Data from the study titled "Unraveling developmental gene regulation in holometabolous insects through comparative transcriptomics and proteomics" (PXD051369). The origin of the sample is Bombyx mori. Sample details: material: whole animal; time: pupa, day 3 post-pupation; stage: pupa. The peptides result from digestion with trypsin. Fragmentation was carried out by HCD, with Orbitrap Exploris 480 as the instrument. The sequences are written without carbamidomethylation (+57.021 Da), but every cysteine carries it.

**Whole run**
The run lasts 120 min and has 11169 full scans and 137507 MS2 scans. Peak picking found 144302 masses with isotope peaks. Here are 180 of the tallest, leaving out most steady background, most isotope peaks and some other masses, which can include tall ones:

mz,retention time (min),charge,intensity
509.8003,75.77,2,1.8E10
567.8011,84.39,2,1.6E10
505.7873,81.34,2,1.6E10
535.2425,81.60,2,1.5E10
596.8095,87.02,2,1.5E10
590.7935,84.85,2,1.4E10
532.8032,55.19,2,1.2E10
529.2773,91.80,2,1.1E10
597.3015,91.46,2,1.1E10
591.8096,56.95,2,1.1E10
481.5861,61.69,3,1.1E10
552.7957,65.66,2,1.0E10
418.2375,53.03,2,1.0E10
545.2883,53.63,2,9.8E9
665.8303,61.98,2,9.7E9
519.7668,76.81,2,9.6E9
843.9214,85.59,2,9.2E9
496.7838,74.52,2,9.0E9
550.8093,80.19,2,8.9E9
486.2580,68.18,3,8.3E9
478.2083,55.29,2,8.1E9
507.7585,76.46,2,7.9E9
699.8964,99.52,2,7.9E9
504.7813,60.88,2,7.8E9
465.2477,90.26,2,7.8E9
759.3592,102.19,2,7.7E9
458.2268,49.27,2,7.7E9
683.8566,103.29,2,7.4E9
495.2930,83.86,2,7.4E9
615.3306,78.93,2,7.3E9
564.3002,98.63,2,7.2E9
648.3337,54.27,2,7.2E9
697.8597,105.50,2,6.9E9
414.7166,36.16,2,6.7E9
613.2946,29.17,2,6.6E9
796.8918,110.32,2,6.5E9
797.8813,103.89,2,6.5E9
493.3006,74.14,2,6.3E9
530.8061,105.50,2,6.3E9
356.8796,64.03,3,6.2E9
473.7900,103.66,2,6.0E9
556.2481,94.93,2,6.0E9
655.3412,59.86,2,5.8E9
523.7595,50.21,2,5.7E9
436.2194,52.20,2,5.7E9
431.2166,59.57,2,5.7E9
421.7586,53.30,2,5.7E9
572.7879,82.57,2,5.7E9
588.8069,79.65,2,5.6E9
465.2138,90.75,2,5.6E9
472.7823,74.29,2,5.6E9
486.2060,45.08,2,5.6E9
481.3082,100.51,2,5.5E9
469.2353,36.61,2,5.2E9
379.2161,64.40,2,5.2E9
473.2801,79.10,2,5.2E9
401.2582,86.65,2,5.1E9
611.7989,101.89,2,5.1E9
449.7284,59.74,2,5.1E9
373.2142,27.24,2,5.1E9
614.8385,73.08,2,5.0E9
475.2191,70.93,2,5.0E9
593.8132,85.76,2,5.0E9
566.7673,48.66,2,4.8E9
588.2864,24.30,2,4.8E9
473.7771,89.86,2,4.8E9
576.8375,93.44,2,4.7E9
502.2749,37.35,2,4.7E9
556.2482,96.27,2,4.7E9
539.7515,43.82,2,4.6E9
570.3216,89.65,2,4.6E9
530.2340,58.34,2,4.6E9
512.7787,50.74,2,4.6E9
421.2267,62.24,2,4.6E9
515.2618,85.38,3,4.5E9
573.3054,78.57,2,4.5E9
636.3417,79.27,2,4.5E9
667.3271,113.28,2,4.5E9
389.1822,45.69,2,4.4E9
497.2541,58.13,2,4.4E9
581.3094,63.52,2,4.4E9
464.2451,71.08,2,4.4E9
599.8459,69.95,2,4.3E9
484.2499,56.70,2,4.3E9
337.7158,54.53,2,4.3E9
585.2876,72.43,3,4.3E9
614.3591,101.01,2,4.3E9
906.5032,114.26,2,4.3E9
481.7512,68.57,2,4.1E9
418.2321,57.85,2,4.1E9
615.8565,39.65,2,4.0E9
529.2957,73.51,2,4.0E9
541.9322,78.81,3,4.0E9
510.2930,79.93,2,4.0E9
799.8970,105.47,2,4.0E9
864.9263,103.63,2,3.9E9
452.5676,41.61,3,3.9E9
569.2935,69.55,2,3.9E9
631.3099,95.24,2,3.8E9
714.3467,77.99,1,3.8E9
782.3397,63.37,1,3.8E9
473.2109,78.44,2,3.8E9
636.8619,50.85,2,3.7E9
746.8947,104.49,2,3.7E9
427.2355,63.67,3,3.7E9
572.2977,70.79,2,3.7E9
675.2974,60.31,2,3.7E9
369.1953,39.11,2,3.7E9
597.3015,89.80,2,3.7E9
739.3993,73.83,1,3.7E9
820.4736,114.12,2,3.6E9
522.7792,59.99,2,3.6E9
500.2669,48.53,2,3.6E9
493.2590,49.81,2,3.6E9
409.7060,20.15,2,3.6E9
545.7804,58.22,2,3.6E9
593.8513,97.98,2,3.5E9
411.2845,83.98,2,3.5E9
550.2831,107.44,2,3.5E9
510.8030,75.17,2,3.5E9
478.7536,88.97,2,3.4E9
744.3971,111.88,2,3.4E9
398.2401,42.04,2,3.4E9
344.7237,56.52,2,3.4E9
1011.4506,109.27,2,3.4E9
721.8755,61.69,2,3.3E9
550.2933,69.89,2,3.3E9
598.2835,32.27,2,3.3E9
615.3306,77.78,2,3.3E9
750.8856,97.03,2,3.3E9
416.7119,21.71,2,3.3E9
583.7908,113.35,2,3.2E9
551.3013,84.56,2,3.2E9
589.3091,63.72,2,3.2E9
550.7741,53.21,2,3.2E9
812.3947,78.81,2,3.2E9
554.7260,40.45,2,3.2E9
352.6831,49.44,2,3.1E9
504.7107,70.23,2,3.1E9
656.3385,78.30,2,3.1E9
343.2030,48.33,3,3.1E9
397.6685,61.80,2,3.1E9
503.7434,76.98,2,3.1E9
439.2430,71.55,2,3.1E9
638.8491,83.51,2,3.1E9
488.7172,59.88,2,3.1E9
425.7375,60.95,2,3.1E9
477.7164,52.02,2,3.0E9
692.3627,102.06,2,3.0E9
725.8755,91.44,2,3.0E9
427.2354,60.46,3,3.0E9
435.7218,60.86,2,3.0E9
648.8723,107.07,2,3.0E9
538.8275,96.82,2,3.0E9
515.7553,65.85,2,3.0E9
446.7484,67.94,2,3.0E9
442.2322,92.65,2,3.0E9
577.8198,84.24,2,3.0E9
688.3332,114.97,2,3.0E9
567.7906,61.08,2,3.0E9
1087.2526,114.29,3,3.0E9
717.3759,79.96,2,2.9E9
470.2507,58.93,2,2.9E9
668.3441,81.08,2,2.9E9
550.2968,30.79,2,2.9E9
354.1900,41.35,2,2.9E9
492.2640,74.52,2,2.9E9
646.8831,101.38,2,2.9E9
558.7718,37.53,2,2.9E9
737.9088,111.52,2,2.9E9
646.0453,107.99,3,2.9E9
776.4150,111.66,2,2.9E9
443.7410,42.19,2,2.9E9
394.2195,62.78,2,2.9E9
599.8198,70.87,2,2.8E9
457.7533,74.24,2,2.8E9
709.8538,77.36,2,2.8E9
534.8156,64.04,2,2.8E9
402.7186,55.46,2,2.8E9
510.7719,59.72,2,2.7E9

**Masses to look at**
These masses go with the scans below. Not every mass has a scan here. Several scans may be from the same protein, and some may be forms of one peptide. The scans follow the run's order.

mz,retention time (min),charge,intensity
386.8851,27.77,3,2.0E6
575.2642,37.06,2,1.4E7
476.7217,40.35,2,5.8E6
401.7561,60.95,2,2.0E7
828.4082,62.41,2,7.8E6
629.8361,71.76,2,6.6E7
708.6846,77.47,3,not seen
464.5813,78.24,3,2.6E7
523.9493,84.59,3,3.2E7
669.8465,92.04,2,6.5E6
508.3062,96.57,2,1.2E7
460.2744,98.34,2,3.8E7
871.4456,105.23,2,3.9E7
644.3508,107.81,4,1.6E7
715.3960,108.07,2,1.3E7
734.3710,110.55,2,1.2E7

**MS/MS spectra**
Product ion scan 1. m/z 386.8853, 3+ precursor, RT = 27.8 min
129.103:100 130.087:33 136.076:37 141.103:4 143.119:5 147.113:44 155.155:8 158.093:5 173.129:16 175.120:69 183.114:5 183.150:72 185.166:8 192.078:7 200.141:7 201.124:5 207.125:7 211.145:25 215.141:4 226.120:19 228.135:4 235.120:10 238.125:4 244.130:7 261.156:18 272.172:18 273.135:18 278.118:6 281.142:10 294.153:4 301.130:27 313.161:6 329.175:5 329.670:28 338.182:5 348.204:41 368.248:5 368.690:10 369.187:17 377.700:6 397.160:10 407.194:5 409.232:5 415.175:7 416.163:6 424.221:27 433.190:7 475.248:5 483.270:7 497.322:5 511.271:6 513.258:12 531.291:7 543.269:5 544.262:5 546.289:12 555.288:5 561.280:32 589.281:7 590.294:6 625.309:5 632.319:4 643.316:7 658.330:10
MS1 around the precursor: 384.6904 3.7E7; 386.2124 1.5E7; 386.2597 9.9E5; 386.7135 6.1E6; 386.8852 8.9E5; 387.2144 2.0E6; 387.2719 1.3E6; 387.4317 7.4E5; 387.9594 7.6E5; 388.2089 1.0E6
Peptide call: KLNTLNHYR (fairly confident)
Protein: Sema domain-containing protein (A0A8R1WK73)
Interpreted peaks: 175.120 is y1; 136.076 is imm(Y); 589.281 is y4; 338.182 is y2; 158.093 is y1-NH3; 475.248 is y3; 238.125 is y3^2

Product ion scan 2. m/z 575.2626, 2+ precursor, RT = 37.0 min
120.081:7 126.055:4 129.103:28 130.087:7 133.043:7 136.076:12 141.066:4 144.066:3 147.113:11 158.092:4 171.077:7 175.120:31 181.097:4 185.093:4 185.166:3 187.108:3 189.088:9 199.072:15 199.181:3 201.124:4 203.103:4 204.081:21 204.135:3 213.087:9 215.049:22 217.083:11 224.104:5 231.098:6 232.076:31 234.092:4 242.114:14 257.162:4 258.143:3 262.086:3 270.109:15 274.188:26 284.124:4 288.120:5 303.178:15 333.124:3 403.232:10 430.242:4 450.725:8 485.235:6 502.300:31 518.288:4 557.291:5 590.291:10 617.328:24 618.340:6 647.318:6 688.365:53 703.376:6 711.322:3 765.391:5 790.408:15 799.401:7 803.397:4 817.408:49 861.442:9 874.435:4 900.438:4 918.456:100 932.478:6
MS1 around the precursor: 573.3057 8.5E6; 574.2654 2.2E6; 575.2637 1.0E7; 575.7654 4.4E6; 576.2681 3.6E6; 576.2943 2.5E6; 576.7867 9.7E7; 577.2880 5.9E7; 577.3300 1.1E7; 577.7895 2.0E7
Peptide call: ACTEADVEVR (confident)
Protein: Sema domain-containing protein (A0A8R1WK73)
Interpreted peaks: 918.456 is y8; 688.365 is y6; 817.408 is y7; 502.300 is y4; 232.076 is b2; 175.120 is y1; 274.188 is y2; 617.328 is y5; 204.081 is a2; 403.232 is y3; 213.087 is internal-TE-H2O; 450.725 is y8-H2O^2; 133.043 is imm(C(cam)); 799.401 is y7-H2O; 231.098 is internal-TE; 234.092 is internal-CT-CO; 158.092 is y1-NH3; 900.438 is y8-H2O; 203.103 is internal-TE-CO; 257.162 is y2-NH3; 333.124 is b3; 262.086 is internal-CT

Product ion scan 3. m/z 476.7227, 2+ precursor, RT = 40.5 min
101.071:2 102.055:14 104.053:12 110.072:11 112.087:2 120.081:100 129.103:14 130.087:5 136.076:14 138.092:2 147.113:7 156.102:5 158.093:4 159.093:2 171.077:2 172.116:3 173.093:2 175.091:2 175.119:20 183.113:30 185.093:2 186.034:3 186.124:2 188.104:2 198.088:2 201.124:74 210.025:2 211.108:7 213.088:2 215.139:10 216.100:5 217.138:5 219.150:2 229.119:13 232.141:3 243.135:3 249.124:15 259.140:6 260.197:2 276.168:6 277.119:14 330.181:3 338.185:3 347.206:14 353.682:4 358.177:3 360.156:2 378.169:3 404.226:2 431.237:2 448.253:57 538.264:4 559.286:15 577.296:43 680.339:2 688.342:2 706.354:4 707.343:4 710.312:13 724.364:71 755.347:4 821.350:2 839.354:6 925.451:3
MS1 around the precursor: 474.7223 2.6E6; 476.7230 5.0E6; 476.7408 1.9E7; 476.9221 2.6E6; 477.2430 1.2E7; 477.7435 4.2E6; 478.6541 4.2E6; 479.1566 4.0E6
Peptide call: LEGDEFSR (tentative)
Protein: SAM domain-containing protein (A0A8R2C6Q3), if the peptide is right
Interpreted peaks: 120.081 is imm(F); 175.119 is y1; 102.055 is imm(E); 710.312 is y6; 215.139 is a2; 839.354 is y7; 538.264 is y4; 158.093 is y1-NH3; 243.135 is b2; 112.087 is imm(R-NH3); 821.350 is y7-H2O
Probable co-eluting peptide: EVFETATR [z=2] - 229.119 is b2; 276.168 is y2; 347.206 is y3; 448.253 is y4; 577.296 is y5; 724.364 is y6

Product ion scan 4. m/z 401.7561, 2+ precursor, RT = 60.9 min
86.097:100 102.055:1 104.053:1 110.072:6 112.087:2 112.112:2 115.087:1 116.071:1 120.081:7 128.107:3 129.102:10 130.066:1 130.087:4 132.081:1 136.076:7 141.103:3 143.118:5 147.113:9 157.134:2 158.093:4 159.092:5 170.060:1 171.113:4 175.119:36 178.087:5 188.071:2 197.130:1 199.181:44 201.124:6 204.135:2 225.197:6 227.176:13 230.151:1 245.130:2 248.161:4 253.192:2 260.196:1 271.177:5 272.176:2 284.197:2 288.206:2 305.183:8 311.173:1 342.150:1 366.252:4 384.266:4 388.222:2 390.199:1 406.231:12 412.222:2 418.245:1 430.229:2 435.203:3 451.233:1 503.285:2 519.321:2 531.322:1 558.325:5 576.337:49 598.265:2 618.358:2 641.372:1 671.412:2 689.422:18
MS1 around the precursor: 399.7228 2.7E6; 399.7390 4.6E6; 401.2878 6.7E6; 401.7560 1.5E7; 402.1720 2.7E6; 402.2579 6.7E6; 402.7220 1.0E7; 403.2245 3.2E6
Peptide call: LLGLTGTK (confident)
Protein: Thioredoxin domain-containing protein (A0A8R1WKD6)
Interpreted peaks: 86.097 is imm(L/I); 576.337 is y6; 199.181 is a2; 689.422 is y7; 227.176 is b2; 406.231 is y4; 129.102 is y1-H2O; 147.113 is y1; 305.183 is y3; 143.118 is internal-LG-CO; 558.325 is y6-H2O; 171.113 is internal-LG; 248.161 is y2; 130.087 is y1-NH3; 388.222 is y4-H2O; 671.412 is y7-H2O; 284.197 is b3; 230.151 is y2-H2O

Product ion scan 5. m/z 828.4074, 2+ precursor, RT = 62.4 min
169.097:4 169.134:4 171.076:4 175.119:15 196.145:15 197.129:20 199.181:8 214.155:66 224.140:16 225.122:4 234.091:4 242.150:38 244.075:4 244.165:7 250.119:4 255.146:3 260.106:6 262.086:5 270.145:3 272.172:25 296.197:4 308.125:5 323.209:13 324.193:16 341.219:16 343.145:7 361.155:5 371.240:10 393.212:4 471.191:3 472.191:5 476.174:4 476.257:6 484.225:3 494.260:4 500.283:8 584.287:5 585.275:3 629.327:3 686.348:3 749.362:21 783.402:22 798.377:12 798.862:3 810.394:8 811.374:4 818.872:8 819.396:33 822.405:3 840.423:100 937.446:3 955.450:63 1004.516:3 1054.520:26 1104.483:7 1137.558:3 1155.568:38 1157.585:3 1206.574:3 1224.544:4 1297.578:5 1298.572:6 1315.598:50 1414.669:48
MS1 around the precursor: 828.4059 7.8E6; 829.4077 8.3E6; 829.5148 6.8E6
Peptide call: QIVCTVDGPGEEVPR (confident)
Protein: Sema domain-containing protein (A0A8R1WK73)
Interpreted peaks: 840.423 is y8; 214.155 is a2; 955.450 is y9; 1315.598 is y12; 1414.669 is y13; 1155.568 is y11; 242.150 is b2; 819.396 is precursor-H2O^2; 1054.520 is y10; 272.172 is y2; 783.402 is y7; 197.129 is internal-VP; 341.219 is b3; 224.140 is b2-H2O; 324.193 is b3-NH3; 175.119 is y1; 323.209 is b3-H2O; 798.377 is b7-H2O; 371.240 is y3; 500.283 is y4; 343.145 is internal-VCT-H2O; 260.106 is internal-VC; 1298.572 is y12-NH3; 361.155 is internal-VCT; 262.086 is internal-CT; 584.287 is b5-H2O; 1297.578 is y12-H2O; 225.122 is b2-NH3; 244.075 is internal-CT-H2O; 169.134 is internal-VP-CO; 234.091 is internal-CT-CO; 585.275 is b5-NH3; 686.348 is y6; 937.446 is y9-H2O; 255.146 is y2-NH3; 484.225 is b4-NH3; 629.327 is y5; 822.405 is y8-H2O; 1137.558 is y11-H2O

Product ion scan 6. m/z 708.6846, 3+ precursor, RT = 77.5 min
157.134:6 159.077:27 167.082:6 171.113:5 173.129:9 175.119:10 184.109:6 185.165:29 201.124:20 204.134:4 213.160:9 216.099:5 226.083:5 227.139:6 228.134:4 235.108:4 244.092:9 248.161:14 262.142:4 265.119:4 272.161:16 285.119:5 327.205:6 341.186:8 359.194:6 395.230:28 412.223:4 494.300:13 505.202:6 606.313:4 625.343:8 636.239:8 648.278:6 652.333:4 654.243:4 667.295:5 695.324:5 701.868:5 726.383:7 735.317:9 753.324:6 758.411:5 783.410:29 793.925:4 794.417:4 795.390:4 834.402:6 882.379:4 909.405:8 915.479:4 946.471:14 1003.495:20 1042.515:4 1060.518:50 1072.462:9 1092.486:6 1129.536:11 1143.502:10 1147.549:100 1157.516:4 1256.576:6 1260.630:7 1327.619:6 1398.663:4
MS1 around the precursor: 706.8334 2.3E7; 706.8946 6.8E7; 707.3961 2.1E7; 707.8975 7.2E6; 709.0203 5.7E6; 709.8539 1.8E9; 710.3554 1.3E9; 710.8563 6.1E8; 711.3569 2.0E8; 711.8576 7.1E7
Peptide call: unidentified

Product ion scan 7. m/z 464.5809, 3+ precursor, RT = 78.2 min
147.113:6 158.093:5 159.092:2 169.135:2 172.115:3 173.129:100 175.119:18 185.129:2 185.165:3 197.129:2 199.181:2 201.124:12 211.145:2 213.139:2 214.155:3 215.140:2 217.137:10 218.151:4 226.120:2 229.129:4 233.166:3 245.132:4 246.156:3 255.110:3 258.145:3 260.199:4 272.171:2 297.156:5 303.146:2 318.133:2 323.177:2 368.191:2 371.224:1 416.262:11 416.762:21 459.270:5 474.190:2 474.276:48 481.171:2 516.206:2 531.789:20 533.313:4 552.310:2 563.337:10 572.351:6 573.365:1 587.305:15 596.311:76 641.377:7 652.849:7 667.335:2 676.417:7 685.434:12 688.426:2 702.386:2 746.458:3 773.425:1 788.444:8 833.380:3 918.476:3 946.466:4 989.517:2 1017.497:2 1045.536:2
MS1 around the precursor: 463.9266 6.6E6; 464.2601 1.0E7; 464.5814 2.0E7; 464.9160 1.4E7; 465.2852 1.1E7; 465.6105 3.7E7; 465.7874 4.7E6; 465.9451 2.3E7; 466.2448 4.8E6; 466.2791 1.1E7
Peptide call: SLEDDRLFGIAR (confident)
Protein: Sema domain-containing protein (A0A8R1WK73)
Interpreted peaks: 173.129 is a2; 596.311 is y10^2; 474.276 is y8^2; 416.762 is y7^2; 531.789 is y9^2; 175.119 is y1; 587.305 is y10-H2O^2; 201.124 is b2; 416.262 is y4; 563.337 is y5; 652.849 is y11^2; 676.417 is y6; 158.093 is y1-NH3; 229.129 is y2-NH3; 246.156 is y2; 185.129 is internal-IA; 516.206 is internal-EDDR; 1045.536 is y9-NH3

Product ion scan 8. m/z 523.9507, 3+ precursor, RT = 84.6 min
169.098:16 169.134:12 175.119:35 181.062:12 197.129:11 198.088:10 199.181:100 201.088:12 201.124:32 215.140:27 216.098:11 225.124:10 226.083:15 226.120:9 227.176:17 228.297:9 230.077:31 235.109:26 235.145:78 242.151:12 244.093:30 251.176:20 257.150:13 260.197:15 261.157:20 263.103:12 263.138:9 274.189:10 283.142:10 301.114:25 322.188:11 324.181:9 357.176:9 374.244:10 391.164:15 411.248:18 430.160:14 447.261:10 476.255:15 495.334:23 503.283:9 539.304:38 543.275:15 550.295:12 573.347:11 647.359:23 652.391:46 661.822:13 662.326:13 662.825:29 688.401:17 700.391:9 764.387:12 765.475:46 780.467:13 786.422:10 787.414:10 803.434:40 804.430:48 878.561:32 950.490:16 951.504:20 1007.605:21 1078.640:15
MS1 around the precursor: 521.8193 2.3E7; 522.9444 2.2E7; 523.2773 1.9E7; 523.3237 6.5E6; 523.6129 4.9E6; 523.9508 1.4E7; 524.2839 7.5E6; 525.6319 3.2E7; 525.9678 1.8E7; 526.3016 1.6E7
Peptide call: YVNDAELLLQHVR (confident)
Protein: PRA1 family protein (A0A8R2ALB3)
Interpreted peaks: 235.145 is a2; 652.391 is y5; 765.475 is y6; 539.304 is y4; 175.119 is y1; 878.561 is y7; 301.114 is internal-NDA; 1007.605 is y8; 411.248 is y3; 1078.640 is y9; 430.160 is internal-NDAE; 274.189 is y2; 263.138 is b2

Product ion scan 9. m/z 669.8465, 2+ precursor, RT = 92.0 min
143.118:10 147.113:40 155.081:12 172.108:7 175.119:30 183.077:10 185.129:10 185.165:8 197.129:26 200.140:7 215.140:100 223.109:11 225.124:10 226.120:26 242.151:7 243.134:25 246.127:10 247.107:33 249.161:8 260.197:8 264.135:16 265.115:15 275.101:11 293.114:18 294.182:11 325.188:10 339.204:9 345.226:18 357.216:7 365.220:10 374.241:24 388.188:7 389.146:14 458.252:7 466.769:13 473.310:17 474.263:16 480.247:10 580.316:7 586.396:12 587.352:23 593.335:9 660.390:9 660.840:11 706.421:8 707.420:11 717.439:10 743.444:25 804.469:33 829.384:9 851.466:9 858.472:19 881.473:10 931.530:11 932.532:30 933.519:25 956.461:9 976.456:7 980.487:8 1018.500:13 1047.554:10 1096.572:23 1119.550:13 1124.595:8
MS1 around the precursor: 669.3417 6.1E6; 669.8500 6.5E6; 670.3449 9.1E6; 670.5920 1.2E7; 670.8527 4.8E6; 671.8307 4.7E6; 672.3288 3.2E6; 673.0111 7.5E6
Peptide call: EIYESMLVNIK (fairly confident)
Protein: Thioredoxin domain-containing protein (A0A8R1WKD6)
Interpreted peaks: 215.140 is a2; 147.113 is y1; 804.469 is y7; 933.519 is y8; 243.134 is b2; 374.241 is y3; 1096.572 is y9; 473.310 is y4; 586.396 is y5; 717.439 is y6; 225.124 is b2-H2O; 260.197 is y2; 388.188 is b3-H2O; 458.252 is y8-H2O^2; 357.216 is y3-NH3

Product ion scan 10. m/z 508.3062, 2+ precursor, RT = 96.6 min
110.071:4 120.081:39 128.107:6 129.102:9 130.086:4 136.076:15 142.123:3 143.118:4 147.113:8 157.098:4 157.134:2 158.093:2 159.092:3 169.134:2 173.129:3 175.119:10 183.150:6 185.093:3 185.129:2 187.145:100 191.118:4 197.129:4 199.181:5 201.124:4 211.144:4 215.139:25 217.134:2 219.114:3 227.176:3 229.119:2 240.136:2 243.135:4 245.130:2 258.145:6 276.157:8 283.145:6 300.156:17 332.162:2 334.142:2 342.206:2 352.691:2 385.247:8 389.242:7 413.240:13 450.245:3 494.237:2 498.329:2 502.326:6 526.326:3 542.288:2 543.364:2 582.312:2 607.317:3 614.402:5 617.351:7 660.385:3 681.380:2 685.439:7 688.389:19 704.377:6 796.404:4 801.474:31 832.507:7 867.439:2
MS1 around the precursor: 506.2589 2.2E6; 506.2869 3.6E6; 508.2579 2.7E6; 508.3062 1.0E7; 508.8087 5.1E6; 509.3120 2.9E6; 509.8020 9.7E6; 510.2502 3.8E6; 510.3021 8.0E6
Peptide call: TLLADLIEK (confident)
Protein: Sema domain-containing protein (A0A8R1WK73)
Interpreted peaks: 187.145 is a2; 801.474 is y7; 215.139 is b2; 688.389 is y6; 300.156 is internal-LAD; 413.240 is internal-LLAD; 129.102 is y1-H2O; 276.157 is y2; 147.113 is y1; 389.242 is y3; 617.351 is y5; 258.145 is y2-H2O; 502.326 is y4; 199.181 is internal-LL-CO; 197.129 is b2-H2O; 130.086 is y1-NH3; 201.124 is internal-DL-CO; 243.135 is internal-IE; 227.176 is internal-LL; 229.119 is internal-DL; 157.134 is internal-LA-CO; 185.129 is internal-LA; 342.206 is internal-DLI

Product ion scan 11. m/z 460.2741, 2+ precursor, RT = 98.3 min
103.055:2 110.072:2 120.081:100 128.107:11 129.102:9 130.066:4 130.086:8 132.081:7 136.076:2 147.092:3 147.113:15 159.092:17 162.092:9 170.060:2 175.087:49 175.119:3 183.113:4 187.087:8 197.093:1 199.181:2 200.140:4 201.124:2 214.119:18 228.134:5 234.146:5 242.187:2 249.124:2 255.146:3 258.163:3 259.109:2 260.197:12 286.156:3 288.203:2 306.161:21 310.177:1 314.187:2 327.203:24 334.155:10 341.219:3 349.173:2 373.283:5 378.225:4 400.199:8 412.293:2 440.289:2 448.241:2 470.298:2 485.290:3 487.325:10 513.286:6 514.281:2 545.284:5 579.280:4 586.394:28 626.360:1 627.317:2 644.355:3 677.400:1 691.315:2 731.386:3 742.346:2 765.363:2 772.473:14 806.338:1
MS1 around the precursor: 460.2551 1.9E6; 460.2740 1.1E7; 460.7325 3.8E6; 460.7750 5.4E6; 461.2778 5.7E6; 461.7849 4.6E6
Peptide call: FWVNLIK (confident)
Protein: Sema domain-containing protein (A0A8R1WK73)
Interpreted peaks: 120.081 is imm(F); 586.394 is y5; 327.203 is internal-VNL; 306.161 is a2; 214.119 is internal-VN; 159.092 is imm(W); 147.113 is y1; 772.473 is y6; 260.197 is y2; 334.155 is b2; 487.325 is y4; 129.102 is y1-H2O; 400.199 is internal-WVN; 130.086 is y1-NH3; 513.286 is internal-WVNL; 373.283 is y3; 228.134 is internal-NL; 200.140 is internal-NL-CO; 378.225 is y6-NH3^2; 341.219 is internal-NLI; 258.163 is internal-WV-CO; 286.156 is internal-WV; 440.289 is internal-VNLI; 242.187 is y2-H2O; 470.298 is y4-NH3

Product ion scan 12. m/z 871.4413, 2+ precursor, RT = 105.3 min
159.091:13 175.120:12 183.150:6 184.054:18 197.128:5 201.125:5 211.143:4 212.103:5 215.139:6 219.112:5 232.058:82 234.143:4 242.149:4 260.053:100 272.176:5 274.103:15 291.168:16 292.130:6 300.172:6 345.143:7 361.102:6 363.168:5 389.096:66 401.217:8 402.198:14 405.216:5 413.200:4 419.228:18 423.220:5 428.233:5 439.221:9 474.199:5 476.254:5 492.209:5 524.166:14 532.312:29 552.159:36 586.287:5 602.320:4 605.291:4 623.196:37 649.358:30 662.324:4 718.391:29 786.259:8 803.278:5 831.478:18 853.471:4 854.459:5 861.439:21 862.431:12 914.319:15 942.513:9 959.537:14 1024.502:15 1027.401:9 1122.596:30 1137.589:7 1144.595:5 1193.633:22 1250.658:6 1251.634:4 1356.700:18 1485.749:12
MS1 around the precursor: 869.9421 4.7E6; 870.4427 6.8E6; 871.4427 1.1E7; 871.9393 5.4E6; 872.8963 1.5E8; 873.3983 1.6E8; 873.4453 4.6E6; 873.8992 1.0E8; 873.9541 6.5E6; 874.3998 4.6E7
Peptide call: TGDAFLLYPDPIYEK (confident)
Protein: Sema domain-containing protein (A0A8R1WK73)
Interpreted peaks: 649.358 is y5; 718.391 is b7; 861.439 is y7; 1024.502 is y8; 274.103 is b3; 862.431 is precursor-H2O^2; 439.221 is y3; 345.143 is b4; 1137.589 is y9; 1250.658 is y10; 492.209 is b5; 474.199 is b5-H2O; 605.291 is b6

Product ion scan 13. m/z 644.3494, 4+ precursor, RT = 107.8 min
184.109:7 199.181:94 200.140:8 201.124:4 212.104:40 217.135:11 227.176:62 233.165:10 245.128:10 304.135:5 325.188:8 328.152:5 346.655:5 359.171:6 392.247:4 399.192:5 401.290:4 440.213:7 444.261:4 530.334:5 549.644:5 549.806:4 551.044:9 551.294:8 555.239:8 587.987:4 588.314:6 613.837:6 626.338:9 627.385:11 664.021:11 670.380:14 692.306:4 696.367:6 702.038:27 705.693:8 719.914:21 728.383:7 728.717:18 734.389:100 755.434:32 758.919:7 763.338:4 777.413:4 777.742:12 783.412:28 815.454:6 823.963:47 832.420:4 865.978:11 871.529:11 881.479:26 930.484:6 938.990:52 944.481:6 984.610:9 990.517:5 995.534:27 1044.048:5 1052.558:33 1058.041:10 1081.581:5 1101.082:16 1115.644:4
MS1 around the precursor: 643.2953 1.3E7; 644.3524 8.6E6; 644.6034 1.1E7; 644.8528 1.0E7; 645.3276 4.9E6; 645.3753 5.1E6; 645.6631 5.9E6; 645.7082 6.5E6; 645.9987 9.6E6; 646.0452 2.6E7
Peptide call: ILFPNIDDHAVLQWERPELIR (confident)
Protein: Sema domain-containing protein (A0A8R1WK73)
Interpreted peaks: 734.389 is y18^3; 199.181 is a2; 227.176 is b2; 938.990 is y15^2; 823.963 is y13^2; 212.104 is internal-PN; 1052.558 is y17^2; 755.434 is y12^2; 783.412 is y19^3; 702.038 is y17^3; 995.534 is y16^2; 881.479 is y14^2; 719.914 is y11^2; 1101.082 is y18^2; 670.380 is y10^2; 664.021 is y16^3; 217.135 is internal-FP-CO; 627.385 is y5; 245.128 is internal-FP; 551.044 is y18^4; 325.188 is internal-PNI; 555.239 is internal-PNIDD; 551.294 is y18^4 13C; 440.213 is internal-PNID; 184.109 is internal-PN-CO; 613.837 is y9^2; 930.484 is y15-NH3^2; 359.171 is internal-FPN; 815.454 is y13-NH3^2; 549.644 is y13^3; 1044.048 is y17-NH3^2; 1081.581 is y8-NH3; 530.334 is y4; 587.987 is y14^3; 401.290 is y3; 549.806 is y8^2; 392.247 is y6^2; 692.306 is internal-PNIDDH

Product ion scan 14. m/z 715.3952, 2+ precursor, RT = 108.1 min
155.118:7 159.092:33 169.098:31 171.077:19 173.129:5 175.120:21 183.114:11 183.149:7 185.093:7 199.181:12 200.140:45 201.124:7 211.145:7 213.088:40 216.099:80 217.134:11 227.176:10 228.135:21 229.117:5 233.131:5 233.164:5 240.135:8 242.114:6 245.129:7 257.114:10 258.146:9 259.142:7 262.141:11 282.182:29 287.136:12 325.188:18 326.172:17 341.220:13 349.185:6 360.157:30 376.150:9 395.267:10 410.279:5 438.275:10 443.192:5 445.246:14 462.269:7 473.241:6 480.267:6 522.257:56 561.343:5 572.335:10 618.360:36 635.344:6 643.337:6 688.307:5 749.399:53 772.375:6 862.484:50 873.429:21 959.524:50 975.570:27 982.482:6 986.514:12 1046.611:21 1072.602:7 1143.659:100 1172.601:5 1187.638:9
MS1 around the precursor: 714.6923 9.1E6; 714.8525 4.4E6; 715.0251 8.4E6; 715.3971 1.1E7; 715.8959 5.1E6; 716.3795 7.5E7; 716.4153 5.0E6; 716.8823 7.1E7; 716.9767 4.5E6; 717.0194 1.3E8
Peptide call: SGAAPALLMGVLSSR (confident)
Protein: PRA1 family protein (A0A8R2ALB3)
Interpreted peaks: 1143.659 is y11; 216.099 is b3; 749.399 is y7; 862.484 is y8; 618.360 is y6; 282.182 is internal-PAL; 975.570 is y9; 175.120 is y1; 1046.611 is y10; 445.246 is y4-NH3; 287.136 is b4; 395.267 is internal-PALL; 572.335 is y11^2; 240.135 is internal-AAP; 245.129 is y2-NH3; 462.269 is y4; 259.142 is a4; 349.185 is y3; 561.343 is y5
Probable co-eluting peptide: FPDLPLNIPYDK [z=2] - 262.141 is y2; 360.157 is b3; 473.241 is b4; 522.257 is y4; 635.344 is y5; 959.524 is y8; 1072.602 is y9; 1187.638 is y10

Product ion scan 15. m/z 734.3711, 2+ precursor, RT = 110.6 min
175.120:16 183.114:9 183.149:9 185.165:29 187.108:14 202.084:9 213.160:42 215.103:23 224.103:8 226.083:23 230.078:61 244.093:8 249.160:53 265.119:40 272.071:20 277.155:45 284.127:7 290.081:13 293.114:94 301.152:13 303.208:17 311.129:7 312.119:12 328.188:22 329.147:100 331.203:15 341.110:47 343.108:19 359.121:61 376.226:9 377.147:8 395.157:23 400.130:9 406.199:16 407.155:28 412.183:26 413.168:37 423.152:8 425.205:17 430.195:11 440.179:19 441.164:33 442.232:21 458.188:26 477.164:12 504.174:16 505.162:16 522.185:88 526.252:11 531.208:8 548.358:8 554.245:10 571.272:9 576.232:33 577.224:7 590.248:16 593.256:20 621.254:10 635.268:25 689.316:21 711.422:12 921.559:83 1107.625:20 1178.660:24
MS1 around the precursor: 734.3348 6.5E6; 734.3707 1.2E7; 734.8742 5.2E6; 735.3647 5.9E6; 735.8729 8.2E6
Peptide call: ECAGEPLYLLFR (fairly confident)
Protein: Sema domain-containing protein (A0A8R1WK73)
Interpreted peaks: 921.559 is y7; 1178.660 is y10; 272.071 is b2-H2O; 1107.625 is y9; 343.108 is b3-H2O; 175.120 is y1; 290.081 is b2; 711.422 is y5; 400.130 is b4-H2O; 548.358 is y4

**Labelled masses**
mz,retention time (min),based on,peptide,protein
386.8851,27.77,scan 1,KLNTLNHYR,Sema domain-containing protein (A0A8R1WK73)
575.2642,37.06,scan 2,ACTEADVEVR,Sema domain-containing protein (A0A8R1WK73)
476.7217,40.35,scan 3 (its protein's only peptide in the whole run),LEGDEFSR (uncertain),"SAM domain-containing protein (A0A8R2C6Q3), if the peptide is right (rests on one peptide)"
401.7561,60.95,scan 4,LLGLTGTK,Thioredoxin domain-containing protein (A0A8R1WKD6)
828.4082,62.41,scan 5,QIVCTVDGPGEEVPR,Sema domain-containing protein (A0A8R1WK73)
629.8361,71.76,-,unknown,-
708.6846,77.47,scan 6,unknown,-
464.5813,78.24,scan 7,SLEDDRLFGIAR,Sema domain-containing protein (A0A8R1WK73)
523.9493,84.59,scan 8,YVNDAELLLQHVR,PRA1 family protein (A0A8R2ALB3)
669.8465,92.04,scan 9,EIYESMLVNIK,Thioredoxin domain-containing protein (A0A8R1WKD6)
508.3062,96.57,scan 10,TLLADLIEK,Sema domain-containing protein (A0A8R1WK73)
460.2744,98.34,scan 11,FWVNLIK,Sema domain-containing protein (A0A8R1WK73)
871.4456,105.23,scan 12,TGDAFLLYPDPIYEK,Sema domain-containing protein (A0A8R1WK73)
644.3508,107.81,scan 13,ILFPNIDDHAVLQWERPELIR,Sema domain-containing protein (A0A8R1WK73)
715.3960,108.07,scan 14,SGAAPALLMGVLSSR,PRA1 family protein (A0A8R2ALB3)
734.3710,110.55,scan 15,ECAGEPLYLLFR,Sema domain-containing protein (A0A8R1WK73)

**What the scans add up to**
- Scans 1, 2, 5, 7, 10, 11, 12, 13 and 15: 9 peptides of Sema domain-containing protein (A0A8R1WK73). These scans cover residues 188-199, 897-911, 1128-1142, 1165-1174, 1325-1345, 1405-1413, 1450-1461, 1586-1594 and 1749-1755 of its 1898 residues.
- Scans 4 and 9: 2 peptides of Thioredoxin domain-containing protein (A0A8R1WKD6). These scans cover residues 169-176 and 230-240 of its 251 residues.
- Scans 8 and 14: 2 peptides of PRA1 family protein (A0A8R2ALB3). These scans cover residues 25-52 of its 200 residues.